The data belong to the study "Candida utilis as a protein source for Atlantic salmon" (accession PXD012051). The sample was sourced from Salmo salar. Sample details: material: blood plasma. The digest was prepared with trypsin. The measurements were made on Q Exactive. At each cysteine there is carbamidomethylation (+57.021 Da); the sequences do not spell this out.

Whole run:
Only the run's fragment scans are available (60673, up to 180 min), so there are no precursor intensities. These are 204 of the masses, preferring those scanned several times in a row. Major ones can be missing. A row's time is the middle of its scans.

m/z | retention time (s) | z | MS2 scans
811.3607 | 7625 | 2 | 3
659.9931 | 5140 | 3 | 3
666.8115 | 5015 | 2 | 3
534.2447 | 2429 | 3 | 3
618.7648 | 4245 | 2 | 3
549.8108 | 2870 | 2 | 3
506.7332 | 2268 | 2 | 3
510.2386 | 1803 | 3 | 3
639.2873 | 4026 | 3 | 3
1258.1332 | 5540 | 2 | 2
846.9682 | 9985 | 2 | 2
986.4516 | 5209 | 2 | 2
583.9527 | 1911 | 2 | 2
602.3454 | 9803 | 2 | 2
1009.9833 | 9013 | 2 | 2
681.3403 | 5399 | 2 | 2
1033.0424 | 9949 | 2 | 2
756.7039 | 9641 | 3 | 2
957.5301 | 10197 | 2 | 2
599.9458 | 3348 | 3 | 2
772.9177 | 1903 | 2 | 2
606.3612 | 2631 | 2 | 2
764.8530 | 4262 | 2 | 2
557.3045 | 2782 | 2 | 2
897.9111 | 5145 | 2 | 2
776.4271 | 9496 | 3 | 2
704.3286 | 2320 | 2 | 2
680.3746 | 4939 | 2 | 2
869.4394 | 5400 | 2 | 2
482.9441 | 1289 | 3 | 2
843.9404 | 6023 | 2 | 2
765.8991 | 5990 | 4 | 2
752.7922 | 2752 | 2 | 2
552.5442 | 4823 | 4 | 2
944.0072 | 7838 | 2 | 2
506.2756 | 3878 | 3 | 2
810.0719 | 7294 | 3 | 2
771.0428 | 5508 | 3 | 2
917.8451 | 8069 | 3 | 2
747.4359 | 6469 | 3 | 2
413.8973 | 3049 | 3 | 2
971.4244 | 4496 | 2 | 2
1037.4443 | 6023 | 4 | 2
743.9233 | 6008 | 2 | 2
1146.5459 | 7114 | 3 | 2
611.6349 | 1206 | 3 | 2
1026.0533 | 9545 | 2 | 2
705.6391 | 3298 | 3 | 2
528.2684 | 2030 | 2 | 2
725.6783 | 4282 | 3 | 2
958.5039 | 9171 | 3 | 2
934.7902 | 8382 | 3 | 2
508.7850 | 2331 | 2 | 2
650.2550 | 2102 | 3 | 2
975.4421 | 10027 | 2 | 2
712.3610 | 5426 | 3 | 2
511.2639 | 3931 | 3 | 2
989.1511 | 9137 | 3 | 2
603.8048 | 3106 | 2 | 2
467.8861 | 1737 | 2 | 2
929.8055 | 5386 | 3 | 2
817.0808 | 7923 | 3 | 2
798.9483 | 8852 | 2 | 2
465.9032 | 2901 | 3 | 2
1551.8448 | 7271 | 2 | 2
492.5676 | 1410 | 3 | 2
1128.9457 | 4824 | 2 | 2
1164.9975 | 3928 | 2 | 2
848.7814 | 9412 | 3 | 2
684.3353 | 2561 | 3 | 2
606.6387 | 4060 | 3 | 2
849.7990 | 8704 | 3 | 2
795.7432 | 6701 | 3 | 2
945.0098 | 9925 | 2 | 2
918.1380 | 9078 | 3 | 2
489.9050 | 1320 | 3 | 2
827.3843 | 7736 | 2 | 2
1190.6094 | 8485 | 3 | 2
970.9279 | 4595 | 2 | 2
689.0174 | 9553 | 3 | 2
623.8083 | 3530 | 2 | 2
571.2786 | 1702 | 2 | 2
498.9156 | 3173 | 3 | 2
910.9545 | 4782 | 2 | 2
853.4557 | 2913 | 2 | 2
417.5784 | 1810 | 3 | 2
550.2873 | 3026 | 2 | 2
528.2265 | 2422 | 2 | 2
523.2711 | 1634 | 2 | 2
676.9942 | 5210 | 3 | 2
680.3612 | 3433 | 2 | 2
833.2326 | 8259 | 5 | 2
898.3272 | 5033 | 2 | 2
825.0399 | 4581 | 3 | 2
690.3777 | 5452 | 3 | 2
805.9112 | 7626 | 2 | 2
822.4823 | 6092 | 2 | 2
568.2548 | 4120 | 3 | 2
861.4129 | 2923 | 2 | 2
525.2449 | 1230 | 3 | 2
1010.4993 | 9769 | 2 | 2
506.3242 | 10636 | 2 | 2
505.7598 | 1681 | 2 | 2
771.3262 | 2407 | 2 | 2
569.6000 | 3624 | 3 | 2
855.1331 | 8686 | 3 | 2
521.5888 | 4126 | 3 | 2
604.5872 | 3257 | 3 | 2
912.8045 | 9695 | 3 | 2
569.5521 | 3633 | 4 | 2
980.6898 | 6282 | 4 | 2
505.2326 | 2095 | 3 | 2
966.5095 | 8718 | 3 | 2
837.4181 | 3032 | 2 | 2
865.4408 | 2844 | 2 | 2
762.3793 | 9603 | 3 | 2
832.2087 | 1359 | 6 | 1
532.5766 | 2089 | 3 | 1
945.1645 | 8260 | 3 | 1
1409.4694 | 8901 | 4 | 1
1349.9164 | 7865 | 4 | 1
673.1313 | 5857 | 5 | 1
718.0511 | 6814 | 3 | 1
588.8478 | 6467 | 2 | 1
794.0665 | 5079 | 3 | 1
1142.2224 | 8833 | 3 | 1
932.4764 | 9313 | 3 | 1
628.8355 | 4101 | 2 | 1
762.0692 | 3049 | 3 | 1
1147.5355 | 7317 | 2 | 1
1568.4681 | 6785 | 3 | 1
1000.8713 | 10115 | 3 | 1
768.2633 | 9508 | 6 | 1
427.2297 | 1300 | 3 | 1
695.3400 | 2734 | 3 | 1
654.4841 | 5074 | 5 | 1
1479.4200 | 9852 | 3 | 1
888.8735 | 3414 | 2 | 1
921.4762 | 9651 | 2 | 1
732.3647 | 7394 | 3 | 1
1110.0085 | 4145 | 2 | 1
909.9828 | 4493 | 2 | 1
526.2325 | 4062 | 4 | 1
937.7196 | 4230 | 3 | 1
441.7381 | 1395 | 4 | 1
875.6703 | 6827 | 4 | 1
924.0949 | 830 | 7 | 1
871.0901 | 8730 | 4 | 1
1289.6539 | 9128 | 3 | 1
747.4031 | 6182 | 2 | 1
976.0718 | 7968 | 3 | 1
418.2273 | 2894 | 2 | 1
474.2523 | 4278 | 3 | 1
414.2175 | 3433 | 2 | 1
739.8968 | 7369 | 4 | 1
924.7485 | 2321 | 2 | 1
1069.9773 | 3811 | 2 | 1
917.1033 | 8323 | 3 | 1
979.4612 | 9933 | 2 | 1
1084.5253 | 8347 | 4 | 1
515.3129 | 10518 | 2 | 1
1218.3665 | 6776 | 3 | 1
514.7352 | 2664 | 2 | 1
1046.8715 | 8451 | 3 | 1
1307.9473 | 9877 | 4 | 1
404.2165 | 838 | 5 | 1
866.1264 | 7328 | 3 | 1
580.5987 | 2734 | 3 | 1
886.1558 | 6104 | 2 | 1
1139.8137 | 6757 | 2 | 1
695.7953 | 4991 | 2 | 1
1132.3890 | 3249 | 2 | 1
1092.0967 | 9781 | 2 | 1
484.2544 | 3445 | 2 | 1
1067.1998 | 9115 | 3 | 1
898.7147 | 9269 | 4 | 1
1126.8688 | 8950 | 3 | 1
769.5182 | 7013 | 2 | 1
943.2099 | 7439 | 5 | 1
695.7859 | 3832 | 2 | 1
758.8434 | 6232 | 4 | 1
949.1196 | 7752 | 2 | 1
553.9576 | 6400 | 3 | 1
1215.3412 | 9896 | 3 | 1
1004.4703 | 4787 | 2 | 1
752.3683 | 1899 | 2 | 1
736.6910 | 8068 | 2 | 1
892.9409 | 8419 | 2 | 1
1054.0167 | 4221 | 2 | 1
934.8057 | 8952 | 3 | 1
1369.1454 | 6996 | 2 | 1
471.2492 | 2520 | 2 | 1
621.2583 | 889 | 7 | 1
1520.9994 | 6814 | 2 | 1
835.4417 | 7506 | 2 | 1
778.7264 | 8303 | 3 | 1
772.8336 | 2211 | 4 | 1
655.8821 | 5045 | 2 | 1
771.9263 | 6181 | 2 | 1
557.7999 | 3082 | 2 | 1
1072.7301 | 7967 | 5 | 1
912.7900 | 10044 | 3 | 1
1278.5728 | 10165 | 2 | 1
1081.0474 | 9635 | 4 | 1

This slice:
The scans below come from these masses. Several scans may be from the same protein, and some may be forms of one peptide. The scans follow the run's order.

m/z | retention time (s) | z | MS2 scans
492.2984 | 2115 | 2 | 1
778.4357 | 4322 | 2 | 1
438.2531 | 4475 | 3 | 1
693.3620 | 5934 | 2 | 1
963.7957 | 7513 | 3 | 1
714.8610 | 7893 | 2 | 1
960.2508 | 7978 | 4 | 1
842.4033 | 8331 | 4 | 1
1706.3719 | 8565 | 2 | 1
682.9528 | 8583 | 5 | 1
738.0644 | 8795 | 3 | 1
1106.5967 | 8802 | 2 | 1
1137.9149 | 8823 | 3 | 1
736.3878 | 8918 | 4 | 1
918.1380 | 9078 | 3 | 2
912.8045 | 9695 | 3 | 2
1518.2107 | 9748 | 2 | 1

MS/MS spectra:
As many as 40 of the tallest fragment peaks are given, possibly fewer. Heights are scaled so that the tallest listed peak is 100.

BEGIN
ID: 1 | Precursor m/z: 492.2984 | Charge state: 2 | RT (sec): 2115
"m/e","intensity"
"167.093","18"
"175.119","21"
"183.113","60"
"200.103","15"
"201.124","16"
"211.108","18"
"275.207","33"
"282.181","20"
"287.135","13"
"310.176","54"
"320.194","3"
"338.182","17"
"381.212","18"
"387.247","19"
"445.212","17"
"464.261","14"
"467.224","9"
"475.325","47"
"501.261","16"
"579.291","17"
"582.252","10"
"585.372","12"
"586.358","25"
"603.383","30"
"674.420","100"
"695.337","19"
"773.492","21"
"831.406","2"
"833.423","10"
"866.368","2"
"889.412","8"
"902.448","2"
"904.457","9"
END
Plausible peptides:
1. (pyro)-QVVAQSLKK (confident, 99%)
What each peak is:
  275.207 y2
  475.325 y4
  603.383 y5
  674.420 y6
  773.492 y7
  387.247 y7²⁺
  211.108 b2
  310.176 b3
  381.212 b4
  585.372 y5-H2O
  586.358 y5-NH3
  183.113 a2
  282.181 a3
  200.103 internal AQ
  201.124 internal SL
  287.135 internal AQS

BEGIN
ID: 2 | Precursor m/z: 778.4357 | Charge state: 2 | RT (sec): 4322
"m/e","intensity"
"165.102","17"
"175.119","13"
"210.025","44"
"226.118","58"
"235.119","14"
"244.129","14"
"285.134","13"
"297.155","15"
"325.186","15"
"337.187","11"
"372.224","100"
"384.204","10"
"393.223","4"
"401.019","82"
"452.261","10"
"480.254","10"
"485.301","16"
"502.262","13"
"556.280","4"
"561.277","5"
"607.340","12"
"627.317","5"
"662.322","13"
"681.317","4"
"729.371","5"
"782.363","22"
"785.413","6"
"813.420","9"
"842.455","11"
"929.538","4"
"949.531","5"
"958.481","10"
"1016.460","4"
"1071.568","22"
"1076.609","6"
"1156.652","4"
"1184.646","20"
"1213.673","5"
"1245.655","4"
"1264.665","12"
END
Plausible peptides:
1. DKVHFMTVLLPQK (confident, 99%)
What each peak is:
  372.224 y3
  485.301 y4
  929.538 y8
  1076.609 y9
  1213.673 y10
  607.340 y10²⁺
  244.129 b2
  480.254 b4
  627.317 b5
  958.481 b8
  1071.568 b9
  1184.646 b10
  226.118 b2-H2O
  325.186 b3-H2O
  1264.665 b11-NH3
  452.261 a4
  1156.652 a10
  285.134 internal HF
  384.204 internal VHF

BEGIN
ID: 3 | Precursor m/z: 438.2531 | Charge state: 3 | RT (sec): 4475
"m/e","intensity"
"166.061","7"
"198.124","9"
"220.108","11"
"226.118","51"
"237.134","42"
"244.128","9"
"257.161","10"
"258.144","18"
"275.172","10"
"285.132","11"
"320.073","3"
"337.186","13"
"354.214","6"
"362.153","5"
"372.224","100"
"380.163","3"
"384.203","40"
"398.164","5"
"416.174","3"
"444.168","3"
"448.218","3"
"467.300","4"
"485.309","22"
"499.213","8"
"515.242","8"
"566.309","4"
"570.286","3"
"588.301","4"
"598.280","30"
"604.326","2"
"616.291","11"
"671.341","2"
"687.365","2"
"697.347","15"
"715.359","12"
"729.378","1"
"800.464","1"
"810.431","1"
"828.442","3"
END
Relative to scan 2, this peptide measures about 243.12 Da lighter. Recurring here: scan 2's y3 and y4. Moved by the same mass: scan 2's b4 to 237.134 (b2 here), b5 to 384.203 (b3 here), b8 to 715.359 (b6 here), b9 to 828.442 (b7 here).
Plausible peptides:
1. VHFMTVLLPQK (confident, 99%)
What each peak is:
  275.172 y2
  372.224 y3
  485.309 y4
  237.134 b2
  384.203 b3
  515.242 b4
  616.291 b5
  715.359 b6
  828.442 b7
  257.161 y2-H2O
  258.144 y2-NH3
  354.214 y3-H2O
  467.300 y4-H2O
  598.280 b5-H2O
  697.347 b6-H2O
  810.431 b7-H2O
  687.365 a6
  198.124 internal PQ-CO
  226.118 internal PQ
  285.132 internal HF
  362.153 internal FMT-H2O
  380.163 internal FMT
  416.174 internal HFM

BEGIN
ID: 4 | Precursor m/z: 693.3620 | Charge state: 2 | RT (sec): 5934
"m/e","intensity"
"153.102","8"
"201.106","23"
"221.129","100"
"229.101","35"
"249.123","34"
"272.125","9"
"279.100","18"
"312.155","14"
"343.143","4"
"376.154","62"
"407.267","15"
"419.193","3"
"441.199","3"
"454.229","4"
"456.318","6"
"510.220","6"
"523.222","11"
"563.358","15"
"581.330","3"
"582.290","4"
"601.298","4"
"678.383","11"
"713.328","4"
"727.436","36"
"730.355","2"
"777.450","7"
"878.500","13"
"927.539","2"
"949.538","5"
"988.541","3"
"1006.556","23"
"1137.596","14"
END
Plausible peptides:
1. TFMGATVDGVFLK (confident, 99%)
What each peak is:
  407.267 y3
  563.358 y5
  678.383 y6
  777.450 y7
  878.500 y8
  949.538 y9
  1006.556 y10
  1137.596 y11
  249.123 b2
  988.541 y10-H2O
  221.129 a2
  272.125 internal VDG
  419.193 internal DGVF

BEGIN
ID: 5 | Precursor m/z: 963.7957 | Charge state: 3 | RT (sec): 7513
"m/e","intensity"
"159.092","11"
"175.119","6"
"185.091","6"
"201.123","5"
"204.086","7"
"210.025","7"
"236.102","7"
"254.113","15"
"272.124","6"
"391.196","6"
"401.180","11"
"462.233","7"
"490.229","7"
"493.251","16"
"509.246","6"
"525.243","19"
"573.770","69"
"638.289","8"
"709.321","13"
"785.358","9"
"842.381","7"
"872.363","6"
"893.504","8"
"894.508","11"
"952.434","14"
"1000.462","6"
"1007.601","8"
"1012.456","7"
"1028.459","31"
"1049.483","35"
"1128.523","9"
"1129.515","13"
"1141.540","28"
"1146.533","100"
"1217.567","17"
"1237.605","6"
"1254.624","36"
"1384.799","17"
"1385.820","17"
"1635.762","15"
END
Plausible peptides:
1. GVTNHEFGWILPSSFAPPGWSEGFNR (confident, 99%)
What each peak is:
  175.119 y1
  493.251 y4
  709.321 y6
  952.434 y8
  1049.483 y9
  525.243 y9²⁺
  1146.533 y10
  573.770 y10²⁺
  1217.567 y11
  1635.762 y15
  509.246 b5
  638.289 b6
  785.358 b7
  842.381 b8
  1028.459 b9
  1141.540 b10
  1254.624 b11
  1128.523 y10-H2O
  1129.515 y10-NH3
  1237.605 b11-NH3
  1000.462 a9
  185.091 internal PS
  201.123 internal VT
  254.113 internal PSS-H2O
  272.124 internal PSS
  490.229 internal PSSFA
  159.092 W immonium

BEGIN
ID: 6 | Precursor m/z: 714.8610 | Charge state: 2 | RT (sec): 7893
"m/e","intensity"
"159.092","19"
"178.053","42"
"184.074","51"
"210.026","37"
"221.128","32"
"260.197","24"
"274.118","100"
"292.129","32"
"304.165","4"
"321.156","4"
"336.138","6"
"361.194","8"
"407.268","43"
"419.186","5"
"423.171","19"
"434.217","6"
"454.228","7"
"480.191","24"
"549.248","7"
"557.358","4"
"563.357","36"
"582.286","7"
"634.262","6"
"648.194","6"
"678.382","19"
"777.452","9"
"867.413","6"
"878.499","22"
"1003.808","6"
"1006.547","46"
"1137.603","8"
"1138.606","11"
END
Against scan 4, the neutral mass is about 43.00 Da heavier. Shared peaks include that scan's y3, y5, y6, y7, y8 and y11. Moved by the same mass: scan 4's b2 to 292.129.
Plausible peptides:
1. (carb)-TFMGATVDGVFLK (probable, 90%)
What each peak is:
  260.197 y2
  407.268 y3
  563.357 y5
  678.382 y6
  777.452 y7
  878.499 y8
  1137.603 y11
  292.129 b2
  423.171 b3
  480.191 b4
  274.118 b2-H2O
  634.262 b6-H2O
  304.165 internal GVF
  336.138 internal FMG
  1138.606 y11 isotope

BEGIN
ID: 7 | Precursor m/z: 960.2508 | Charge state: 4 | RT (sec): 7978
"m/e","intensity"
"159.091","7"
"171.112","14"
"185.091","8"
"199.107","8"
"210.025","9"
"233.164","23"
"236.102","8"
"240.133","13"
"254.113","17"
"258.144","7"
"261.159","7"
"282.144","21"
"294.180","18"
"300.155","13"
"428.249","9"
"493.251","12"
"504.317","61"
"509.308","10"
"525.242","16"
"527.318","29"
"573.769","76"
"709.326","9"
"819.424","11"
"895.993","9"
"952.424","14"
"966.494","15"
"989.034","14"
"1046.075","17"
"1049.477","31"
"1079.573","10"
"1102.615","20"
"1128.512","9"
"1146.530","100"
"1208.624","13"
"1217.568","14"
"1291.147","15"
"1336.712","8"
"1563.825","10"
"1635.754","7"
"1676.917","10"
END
Compared with scan 5, the neutral mass is about 948.61 Da heavier. Shared peaks include scan 5's y6, y8, y9, y9²⁺, y10, y10²⁺, y11 and y15.
Plausible peptides:
1. AVEKVPVLLGVTNHEFGWILPSSFAPPGWSEGFNR (probable, 90%)
What each peak is:
  493.251 y4
  709.326 y6
  952.424 y8
  1049.477 y9
  525.242 y9²⁺
  1146.530 y10
  573.769 y10²⁺
  1217.568 y11
  1635.754 y15
  171.112 b2
  300.155 b3
  428.249 b4
  527.318 b5
  895.993 b17²⁺
  989.034 b18²⁺
  1128.512 y10-H2O
  282.144 b3-H2O
  509.308 b5-H2O
  185.091 internal PS
  240.133 internal EK-H2O
  258.144 internal EK
  159.091 W immonium

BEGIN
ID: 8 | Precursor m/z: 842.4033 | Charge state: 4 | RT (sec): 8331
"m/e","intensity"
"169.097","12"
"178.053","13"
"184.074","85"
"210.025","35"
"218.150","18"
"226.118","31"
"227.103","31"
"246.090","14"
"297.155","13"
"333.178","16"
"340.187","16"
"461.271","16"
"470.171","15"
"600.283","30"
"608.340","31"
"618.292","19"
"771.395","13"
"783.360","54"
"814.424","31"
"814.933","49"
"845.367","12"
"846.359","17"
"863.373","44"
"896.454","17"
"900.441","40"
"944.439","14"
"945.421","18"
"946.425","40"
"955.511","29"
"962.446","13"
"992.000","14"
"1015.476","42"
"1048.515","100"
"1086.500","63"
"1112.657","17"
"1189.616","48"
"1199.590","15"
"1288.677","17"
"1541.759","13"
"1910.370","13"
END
Plausible peptides:
1. QSAMSIMNVFYPAGASGLNDLIADEYFKDAK (probable, 90%)
What each peak is:
  218.150 y2
  333.178 y3
  461.271 y4
  608.340 y5
  771.395 y6
  900.441 y7
  1015.476 y8
  1086.500 y9
  1199.590 y10
  1541.759 y13
  618.292 b6
  863.373 b8
  962.446 b9
  600.283 b6-H2O
  845.367 b8-H2O
  846.359 b8-NH3
  944.439 b9-H2O
  945.421 b9-NH3
  226.118 internal PAG
  297.155 internal PAGA

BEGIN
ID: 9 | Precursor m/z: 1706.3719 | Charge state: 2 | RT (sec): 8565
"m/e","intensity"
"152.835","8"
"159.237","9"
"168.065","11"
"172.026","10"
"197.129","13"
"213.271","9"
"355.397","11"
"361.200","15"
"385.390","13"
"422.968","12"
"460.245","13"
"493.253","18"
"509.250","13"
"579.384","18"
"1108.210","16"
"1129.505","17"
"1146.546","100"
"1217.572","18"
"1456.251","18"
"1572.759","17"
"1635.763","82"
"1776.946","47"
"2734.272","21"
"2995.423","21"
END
Against scan 7, this peptide measures about 426.24 Da lighter. The peaks in common include that scan's y4, y10, y11 and y15.
Plausible peptides:
1. VPVLLGVTN(deam)HEFGWILPSSFAPPGWSEGFNR (possible, 50%)
2. VPVLLGVTNHEFGWILPSSFAPPGWSEGFNR isolated at M+1 (unlikely, 5%)
What each peak is (first sequence):
  493.253 y4
  1146.546 y10
  1217.572 y11
  1635.763 y15
  2734.272 y24
  197.129 b2
  579.384 b6
  1776.946 b16
  1129.505 y10-NH3

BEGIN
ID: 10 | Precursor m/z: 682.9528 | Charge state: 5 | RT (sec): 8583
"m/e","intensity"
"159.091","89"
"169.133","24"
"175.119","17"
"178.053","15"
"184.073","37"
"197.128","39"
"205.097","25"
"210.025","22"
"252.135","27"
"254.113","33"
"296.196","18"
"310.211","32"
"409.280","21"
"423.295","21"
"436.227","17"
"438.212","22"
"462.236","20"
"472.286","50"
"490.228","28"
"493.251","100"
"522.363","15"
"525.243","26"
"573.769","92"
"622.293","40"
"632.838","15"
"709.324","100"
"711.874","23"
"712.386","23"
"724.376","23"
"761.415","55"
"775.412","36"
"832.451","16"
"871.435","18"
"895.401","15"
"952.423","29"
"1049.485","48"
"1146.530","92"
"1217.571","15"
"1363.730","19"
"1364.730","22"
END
Relative to scan 7, the neutral mass is about 427.25 Da lighter. Shared peaks include that scan's y4, y6, y8, y9, y9²⁺, y10, y10²⁺ and y11. Shifted by that mass, divided by the ion's charge: that scan's b18²⁺ to 775.412 (b14²⁺ here).
Plausible peptides:
1. VPVLLGVTNHEFGWILPSSFAPPGWSEGFNR (confident, 99%)
What each peak is:
  175.119 y1
  436.227 y3
  493.251 y4
  622.293 y5
  709.324 y6
  895.401 y7
  952.423 y8
  1049.485 y9
  525.243 y9²⁺
  1146.530 y10
  573.769 y10²⁺
  1217.571 y11
  197.128 b2
  296.196 b3
  409.280 b4
  522.363 b5
  1363.730 b13
  775.412 b14²⁺
  169.133 a2
  205.097 internal FG
  252.135 internal PPG
  310.211 internal PVL
  423.295 internal PVLL
  438.212 internal PPGW
  490.228 internal PSSFA
  159.091 W immonium
  1364.730 b13 isotope

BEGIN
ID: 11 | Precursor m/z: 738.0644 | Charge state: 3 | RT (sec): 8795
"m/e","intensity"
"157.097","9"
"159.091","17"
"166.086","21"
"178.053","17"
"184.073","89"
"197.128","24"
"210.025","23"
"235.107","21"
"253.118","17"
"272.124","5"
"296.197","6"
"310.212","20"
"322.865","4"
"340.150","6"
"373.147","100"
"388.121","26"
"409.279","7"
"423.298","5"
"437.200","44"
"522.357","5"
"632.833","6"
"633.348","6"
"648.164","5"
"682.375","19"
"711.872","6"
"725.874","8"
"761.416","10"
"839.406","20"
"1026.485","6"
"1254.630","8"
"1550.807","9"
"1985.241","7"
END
Relative to scan 10, the neutral mass is about 1198.56 Da lighter. Shared peaks include scan 10's b2, b3, b4 and b5.
Plausible peptides:
1. VPVLLGVTNHEFGWILPSSF (probable, 90%)
What each peak is:
  166.086 y1
  253.118 y2
  340.150 y3
  437.200 y4
  197.128 b2
  296.197 b3
  409.279 b4
  522.357 b5
  682.375 b13²⁺
  235.107 y2-H2O
  272.124 internal PSS
  310.212 internal PVL
  423.298 internal PVLL
  159.091 W immonium

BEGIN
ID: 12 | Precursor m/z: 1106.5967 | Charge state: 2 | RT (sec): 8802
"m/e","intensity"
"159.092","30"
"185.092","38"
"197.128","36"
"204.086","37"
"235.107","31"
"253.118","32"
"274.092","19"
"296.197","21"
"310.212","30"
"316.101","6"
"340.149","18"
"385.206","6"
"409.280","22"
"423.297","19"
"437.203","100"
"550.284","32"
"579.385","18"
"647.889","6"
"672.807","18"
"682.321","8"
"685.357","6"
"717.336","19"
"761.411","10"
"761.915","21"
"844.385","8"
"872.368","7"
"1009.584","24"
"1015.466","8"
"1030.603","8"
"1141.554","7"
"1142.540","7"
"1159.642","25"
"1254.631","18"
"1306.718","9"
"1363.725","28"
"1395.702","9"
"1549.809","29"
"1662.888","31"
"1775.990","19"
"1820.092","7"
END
Same neutral mass as scan 11, at another charge and at about the same time. Recurring here: scan 11's b2, b3, b4, y2, y3 and y4.
Plausible peptides:
1. VPVLLGVTNHEFGWILPSSF (confident, 99%)
What each peak is:
  253.118 y2
  340.149 y3
  437.203 y4
  550.284 y5
  717.336 y12²⁺
  197.128 b2
  296.197 b3
  409.280 b4
  579.385 b6
  1030.603 b10
  1159.642 b11
  1306.718 b12
  1363.725 b13
  1549.809 b14
  1662.888 b15
  1775.990 b16
  235.107 y2-H2O
  185.092 internal PS
  310.212 internal PVL
  385.206 internal LPSS
  423.297 internal PVLL
  159.092 W immonium

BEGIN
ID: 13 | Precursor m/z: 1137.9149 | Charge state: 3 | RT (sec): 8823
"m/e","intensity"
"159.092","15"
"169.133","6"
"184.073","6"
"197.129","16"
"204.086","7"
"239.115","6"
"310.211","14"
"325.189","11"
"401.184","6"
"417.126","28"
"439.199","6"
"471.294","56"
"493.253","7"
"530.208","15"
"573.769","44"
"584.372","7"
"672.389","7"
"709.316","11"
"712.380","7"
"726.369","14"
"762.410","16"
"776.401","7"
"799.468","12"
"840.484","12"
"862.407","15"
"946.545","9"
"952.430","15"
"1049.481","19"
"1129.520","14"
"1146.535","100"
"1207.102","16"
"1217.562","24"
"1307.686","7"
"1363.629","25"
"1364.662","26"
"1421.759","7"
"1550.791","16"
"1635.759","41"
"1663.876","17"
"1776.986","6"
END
Relative to scan 10, the neutral mass is about 1.00 Da heavier. The peaks in common include scan 10's b2, y4, y6, y8, y9, y10, y10²⁺ and y11.
Plausible peptides:
1. VPVLLGVTN(deam)HEFGWILPSSFAPPGWSEGFNR (likely, 75%)
What each peak is:
  493.253 y4
  709.316 y6
  952.430 y8
  1049.481 y9
  1146.535 y10
  573.769 y10²⁺
  1217.562 y11
  1364.662 y12
  1635.759 y15
  197.129 b2
  1307.686 b12
  1550.791 b14
  1663.876 b15
  1776.986 b16
  439.199 y7-H2O²⁺
  1129.520 y10-NH3
  169.133 a2
  310.211 internal PVL
  159.092 W immonium

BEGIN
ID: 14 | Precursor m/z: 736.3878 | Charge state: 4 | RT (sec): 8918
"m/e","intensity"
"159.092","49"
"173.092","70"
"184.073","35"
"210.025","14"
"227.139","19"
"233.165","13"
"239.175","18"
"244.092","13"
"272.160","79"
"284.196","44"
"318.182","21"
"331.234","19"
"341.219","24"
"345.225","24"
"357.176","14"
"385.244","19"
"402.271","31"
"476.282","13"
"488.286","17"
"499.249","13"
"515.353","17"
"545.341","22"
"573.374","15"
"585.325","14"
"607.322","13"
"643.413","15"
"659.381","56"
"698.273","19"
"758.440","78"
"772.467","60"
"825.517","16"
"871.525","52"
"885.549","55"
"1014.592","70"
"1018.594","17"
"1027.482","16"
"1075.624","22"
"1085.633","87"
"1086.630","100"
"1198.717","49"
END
Plausible peptides:
1. LGILGFLSTGDEHAPGNWGFLDQIAALK isolated at M+2 (probable, 85%)
What each peak is:
  331.234 y3
  402.271 y4
  515.353 y5
  643.413 y6
  758.440 y7
  871.525 y8
  1018.594 y9
  284.196 b3
  385.244 y4-NH3
  318.182 internal LGF
  341.219 internal GILG
  357.176 internal LDQ
  159.092 W immonium

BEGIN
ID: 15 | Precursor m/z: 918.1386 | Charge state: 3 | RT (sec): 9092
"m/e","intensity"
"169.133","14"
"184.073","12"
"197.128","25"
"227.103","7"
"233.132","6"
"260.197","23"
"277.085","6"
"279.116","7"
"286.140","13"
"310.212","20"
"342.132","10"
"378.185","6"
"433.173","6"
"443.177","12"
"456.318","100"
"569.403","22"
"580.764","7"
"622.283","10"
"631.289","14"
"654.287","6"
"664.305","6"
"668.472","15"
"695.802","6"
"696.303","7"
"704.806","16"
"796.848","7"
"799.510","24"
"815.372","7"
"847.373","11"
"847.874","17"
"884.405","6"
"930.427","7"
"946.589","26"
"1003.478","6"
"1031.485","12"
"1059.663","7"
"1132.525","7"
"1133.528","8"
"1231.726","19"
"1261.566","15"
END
Plausible peptides:
1. TPEDIRDGFTEM(ox)LGDLFMVLPVIK (confident, 99%)
What each peak is:
  260.197 y2
  456.318 y4
  569.403 y5
  668.472 y6
  799.510 y7
  946.589 y8
  1059.663 y9
  443.177 b4
  884.405 b8
  1031.485 b9
  1132.525 b10
  1261.566 b11
  631.289 b11²⁺
  704.806 b12²⁺
  847.373 b15²⁺
  622.283 b11-H2O²⁺
  695.802 b12-H2O²⁺
  1003.478 a9
  169.133 internal PV-CO
  197.128 internal PV
  227.103 internal PE
  277.085 internal EM(ox)
  279.116 internal FM
  286.140 internal LGD
  310.212 internal VLP
  342.132 internal PED
  378.185 internal FMV
  433.173 internal M(ox)LGD
  696.303 b12-H2O²⁺ isotope
  847.874 b15²⁺ isotope
  1133.528 b10 isotope

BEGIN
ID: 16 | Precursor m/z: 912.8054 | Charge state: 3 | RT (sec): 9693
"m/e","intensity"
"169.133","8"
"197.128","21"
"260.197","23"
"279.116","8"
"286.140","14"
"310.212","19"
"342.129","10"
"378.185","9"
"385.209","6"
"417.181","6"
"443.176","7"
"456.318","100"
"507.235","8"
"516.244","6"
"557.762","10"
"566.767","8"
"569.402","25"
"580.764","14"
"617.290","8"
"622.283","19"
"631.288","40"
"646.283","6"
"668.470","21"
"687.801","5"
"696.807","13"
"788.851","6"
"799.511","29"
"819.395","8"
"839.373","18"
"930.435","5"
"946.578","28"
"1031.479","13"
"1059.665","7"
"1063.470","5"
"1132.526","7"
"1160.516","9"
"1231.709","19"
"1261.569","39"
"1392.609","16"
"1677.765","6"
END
Relative to scan 15, this peptide measures about 16.00 Da lighter. The peaks in common include that scan's b11²⁺, y2, y4, y5, y6, y7, y8 and y9. Shifted by that mass, divided by the ion's charge: scan 15's b12²⁺ to 696.807, b15²⁺ to 839.373.
Plausible peptides:
1. TPEDIRDGFTEMLGDLFMVLPVIK (confident, 99%)
What each peak is:
  260.197 y2
  456.318 y4
  569.402 y5
  668.470 y6
  799.511 y7
  946.578 y8
  1059.665 y9
  1231.709 y11
  443.176 b4
  1031.479 b9
  516.244 b9²⁺
  1132.526 b10
  566.767 b10²⁺
  1261.569 b11
  631.288 b11²⁺
  1392.609 b12
  696.807 b12²⁺
  839.373 b15²⁺
  507.235 b9-H2O²⁺
  557.762 b10-H2O²⁺
  622.283 b11-H2O²⁺
  687.801 b12-H2O²⁺
  169.133 internal PV-CO
  197.128 internal PV
  279.116 internal FM
  286.140 internal LGD
  310.212 internal VLP
  342.129 internal PED
  378.185 internal FMV
  417.181 internal MLGD

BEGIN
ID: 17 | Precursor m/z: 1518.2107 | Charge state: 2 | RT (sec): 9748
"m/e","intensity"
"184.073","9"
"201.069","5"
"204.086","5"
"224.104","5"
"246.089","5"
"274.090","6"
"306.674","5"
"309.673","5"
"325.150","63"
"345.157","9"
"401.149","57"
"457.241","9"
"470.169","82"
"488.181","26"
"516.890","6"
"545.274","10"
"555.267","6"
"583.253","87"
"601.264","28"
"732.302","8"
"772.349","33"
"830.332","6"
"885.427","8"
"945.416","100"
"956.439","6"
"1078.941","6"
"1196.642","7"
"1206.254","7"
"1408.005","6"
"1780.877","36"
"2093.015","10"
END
Plausible peptides:
1. (pyro)-QSAMSIMNVFYPAGASGLNDLIADEYFK (probable, 90%)
What each peak is:
  457.241 y3
  772.349 y6
  885.427 y7
  1780.877 y17
  401.149 b4
  488.181 b5
  601.264 b6
  732.302 b7
  945.416 b9
  470.169 b5-H2O
  583.253 b6-H2O
  246.089 internal MN
  345.157 internal MNV

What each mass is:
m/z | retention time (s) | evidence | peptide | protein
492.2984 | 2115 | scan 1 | (pyro)-QVVAQSLKK | ces3
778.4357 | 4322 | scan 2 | DKVHFMTVLLPQK | ces3
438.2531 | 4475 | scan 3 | VHFMTVLLPQK | ces3
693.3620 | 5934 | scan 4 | TFMGATVDGVFLK | ces3
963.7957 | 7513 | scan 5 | GVTNHEFGWILPSSFAPPGWSEGFNR | ces3
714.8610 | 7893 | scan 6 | (carb)-TFMGATVDGVFLK | ces3
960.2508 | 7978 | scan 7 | AVEKVPVLLGVTNHEFGWILPSSFAPPGWSEGFNR | ces3
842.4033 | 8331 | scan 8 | QSAMSIMNVFYPAGASGLNDLIADEYFKDAK | ces3
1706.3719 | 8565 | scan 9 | VPVLLGVTN(deam)HEFGWILPSSFAPPGWSEGFNR (uncertain) | ces3, if the peptide is right
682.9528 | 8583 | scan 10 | VPVLLGVTNHEFGWILPSSFAPPGWSEGFNR | ces3
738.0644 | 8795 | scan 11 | VPVLLGVTNHEFGWILPSSF | ces3
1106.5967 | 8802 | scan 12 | VPVLLGVTNHEFGWILPSSF | ces3
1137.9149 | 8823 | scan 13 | VPVLLGVTN(deam)HEFGWILPSSFAPPGWSEGFNR (uncertain) | ces3, if the peptide is right
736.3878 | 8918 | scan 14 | LGILGFLSTGDEHAPGNWGFLDQIAALK isolated at M+2 | ces3
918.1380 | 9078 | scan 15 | TPEDIRDGFTEM(ox)LGDLFMVLPVIK | ces3
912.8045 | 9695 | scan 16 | TPEDIRDGFTEMLGDLFMVLPVIK | ces3
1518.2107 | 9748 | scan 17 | (pyro)-QSAMSIMNVFYPAGASGLNDLIADEYFK | ces3

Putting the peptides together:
- Scans 1, 2, 3, 4, 5, 6, 7, 8, 10, 11, 12, 14, 15, 16 and 17: 12 peptides of Carboxylic ester hydrolase (ces3, A0A1S3KM69). These scans cover residues 187-214, 317-329, 340-429 and 536-557 of its 569 residues. Scans 9 and 13 may belong here too.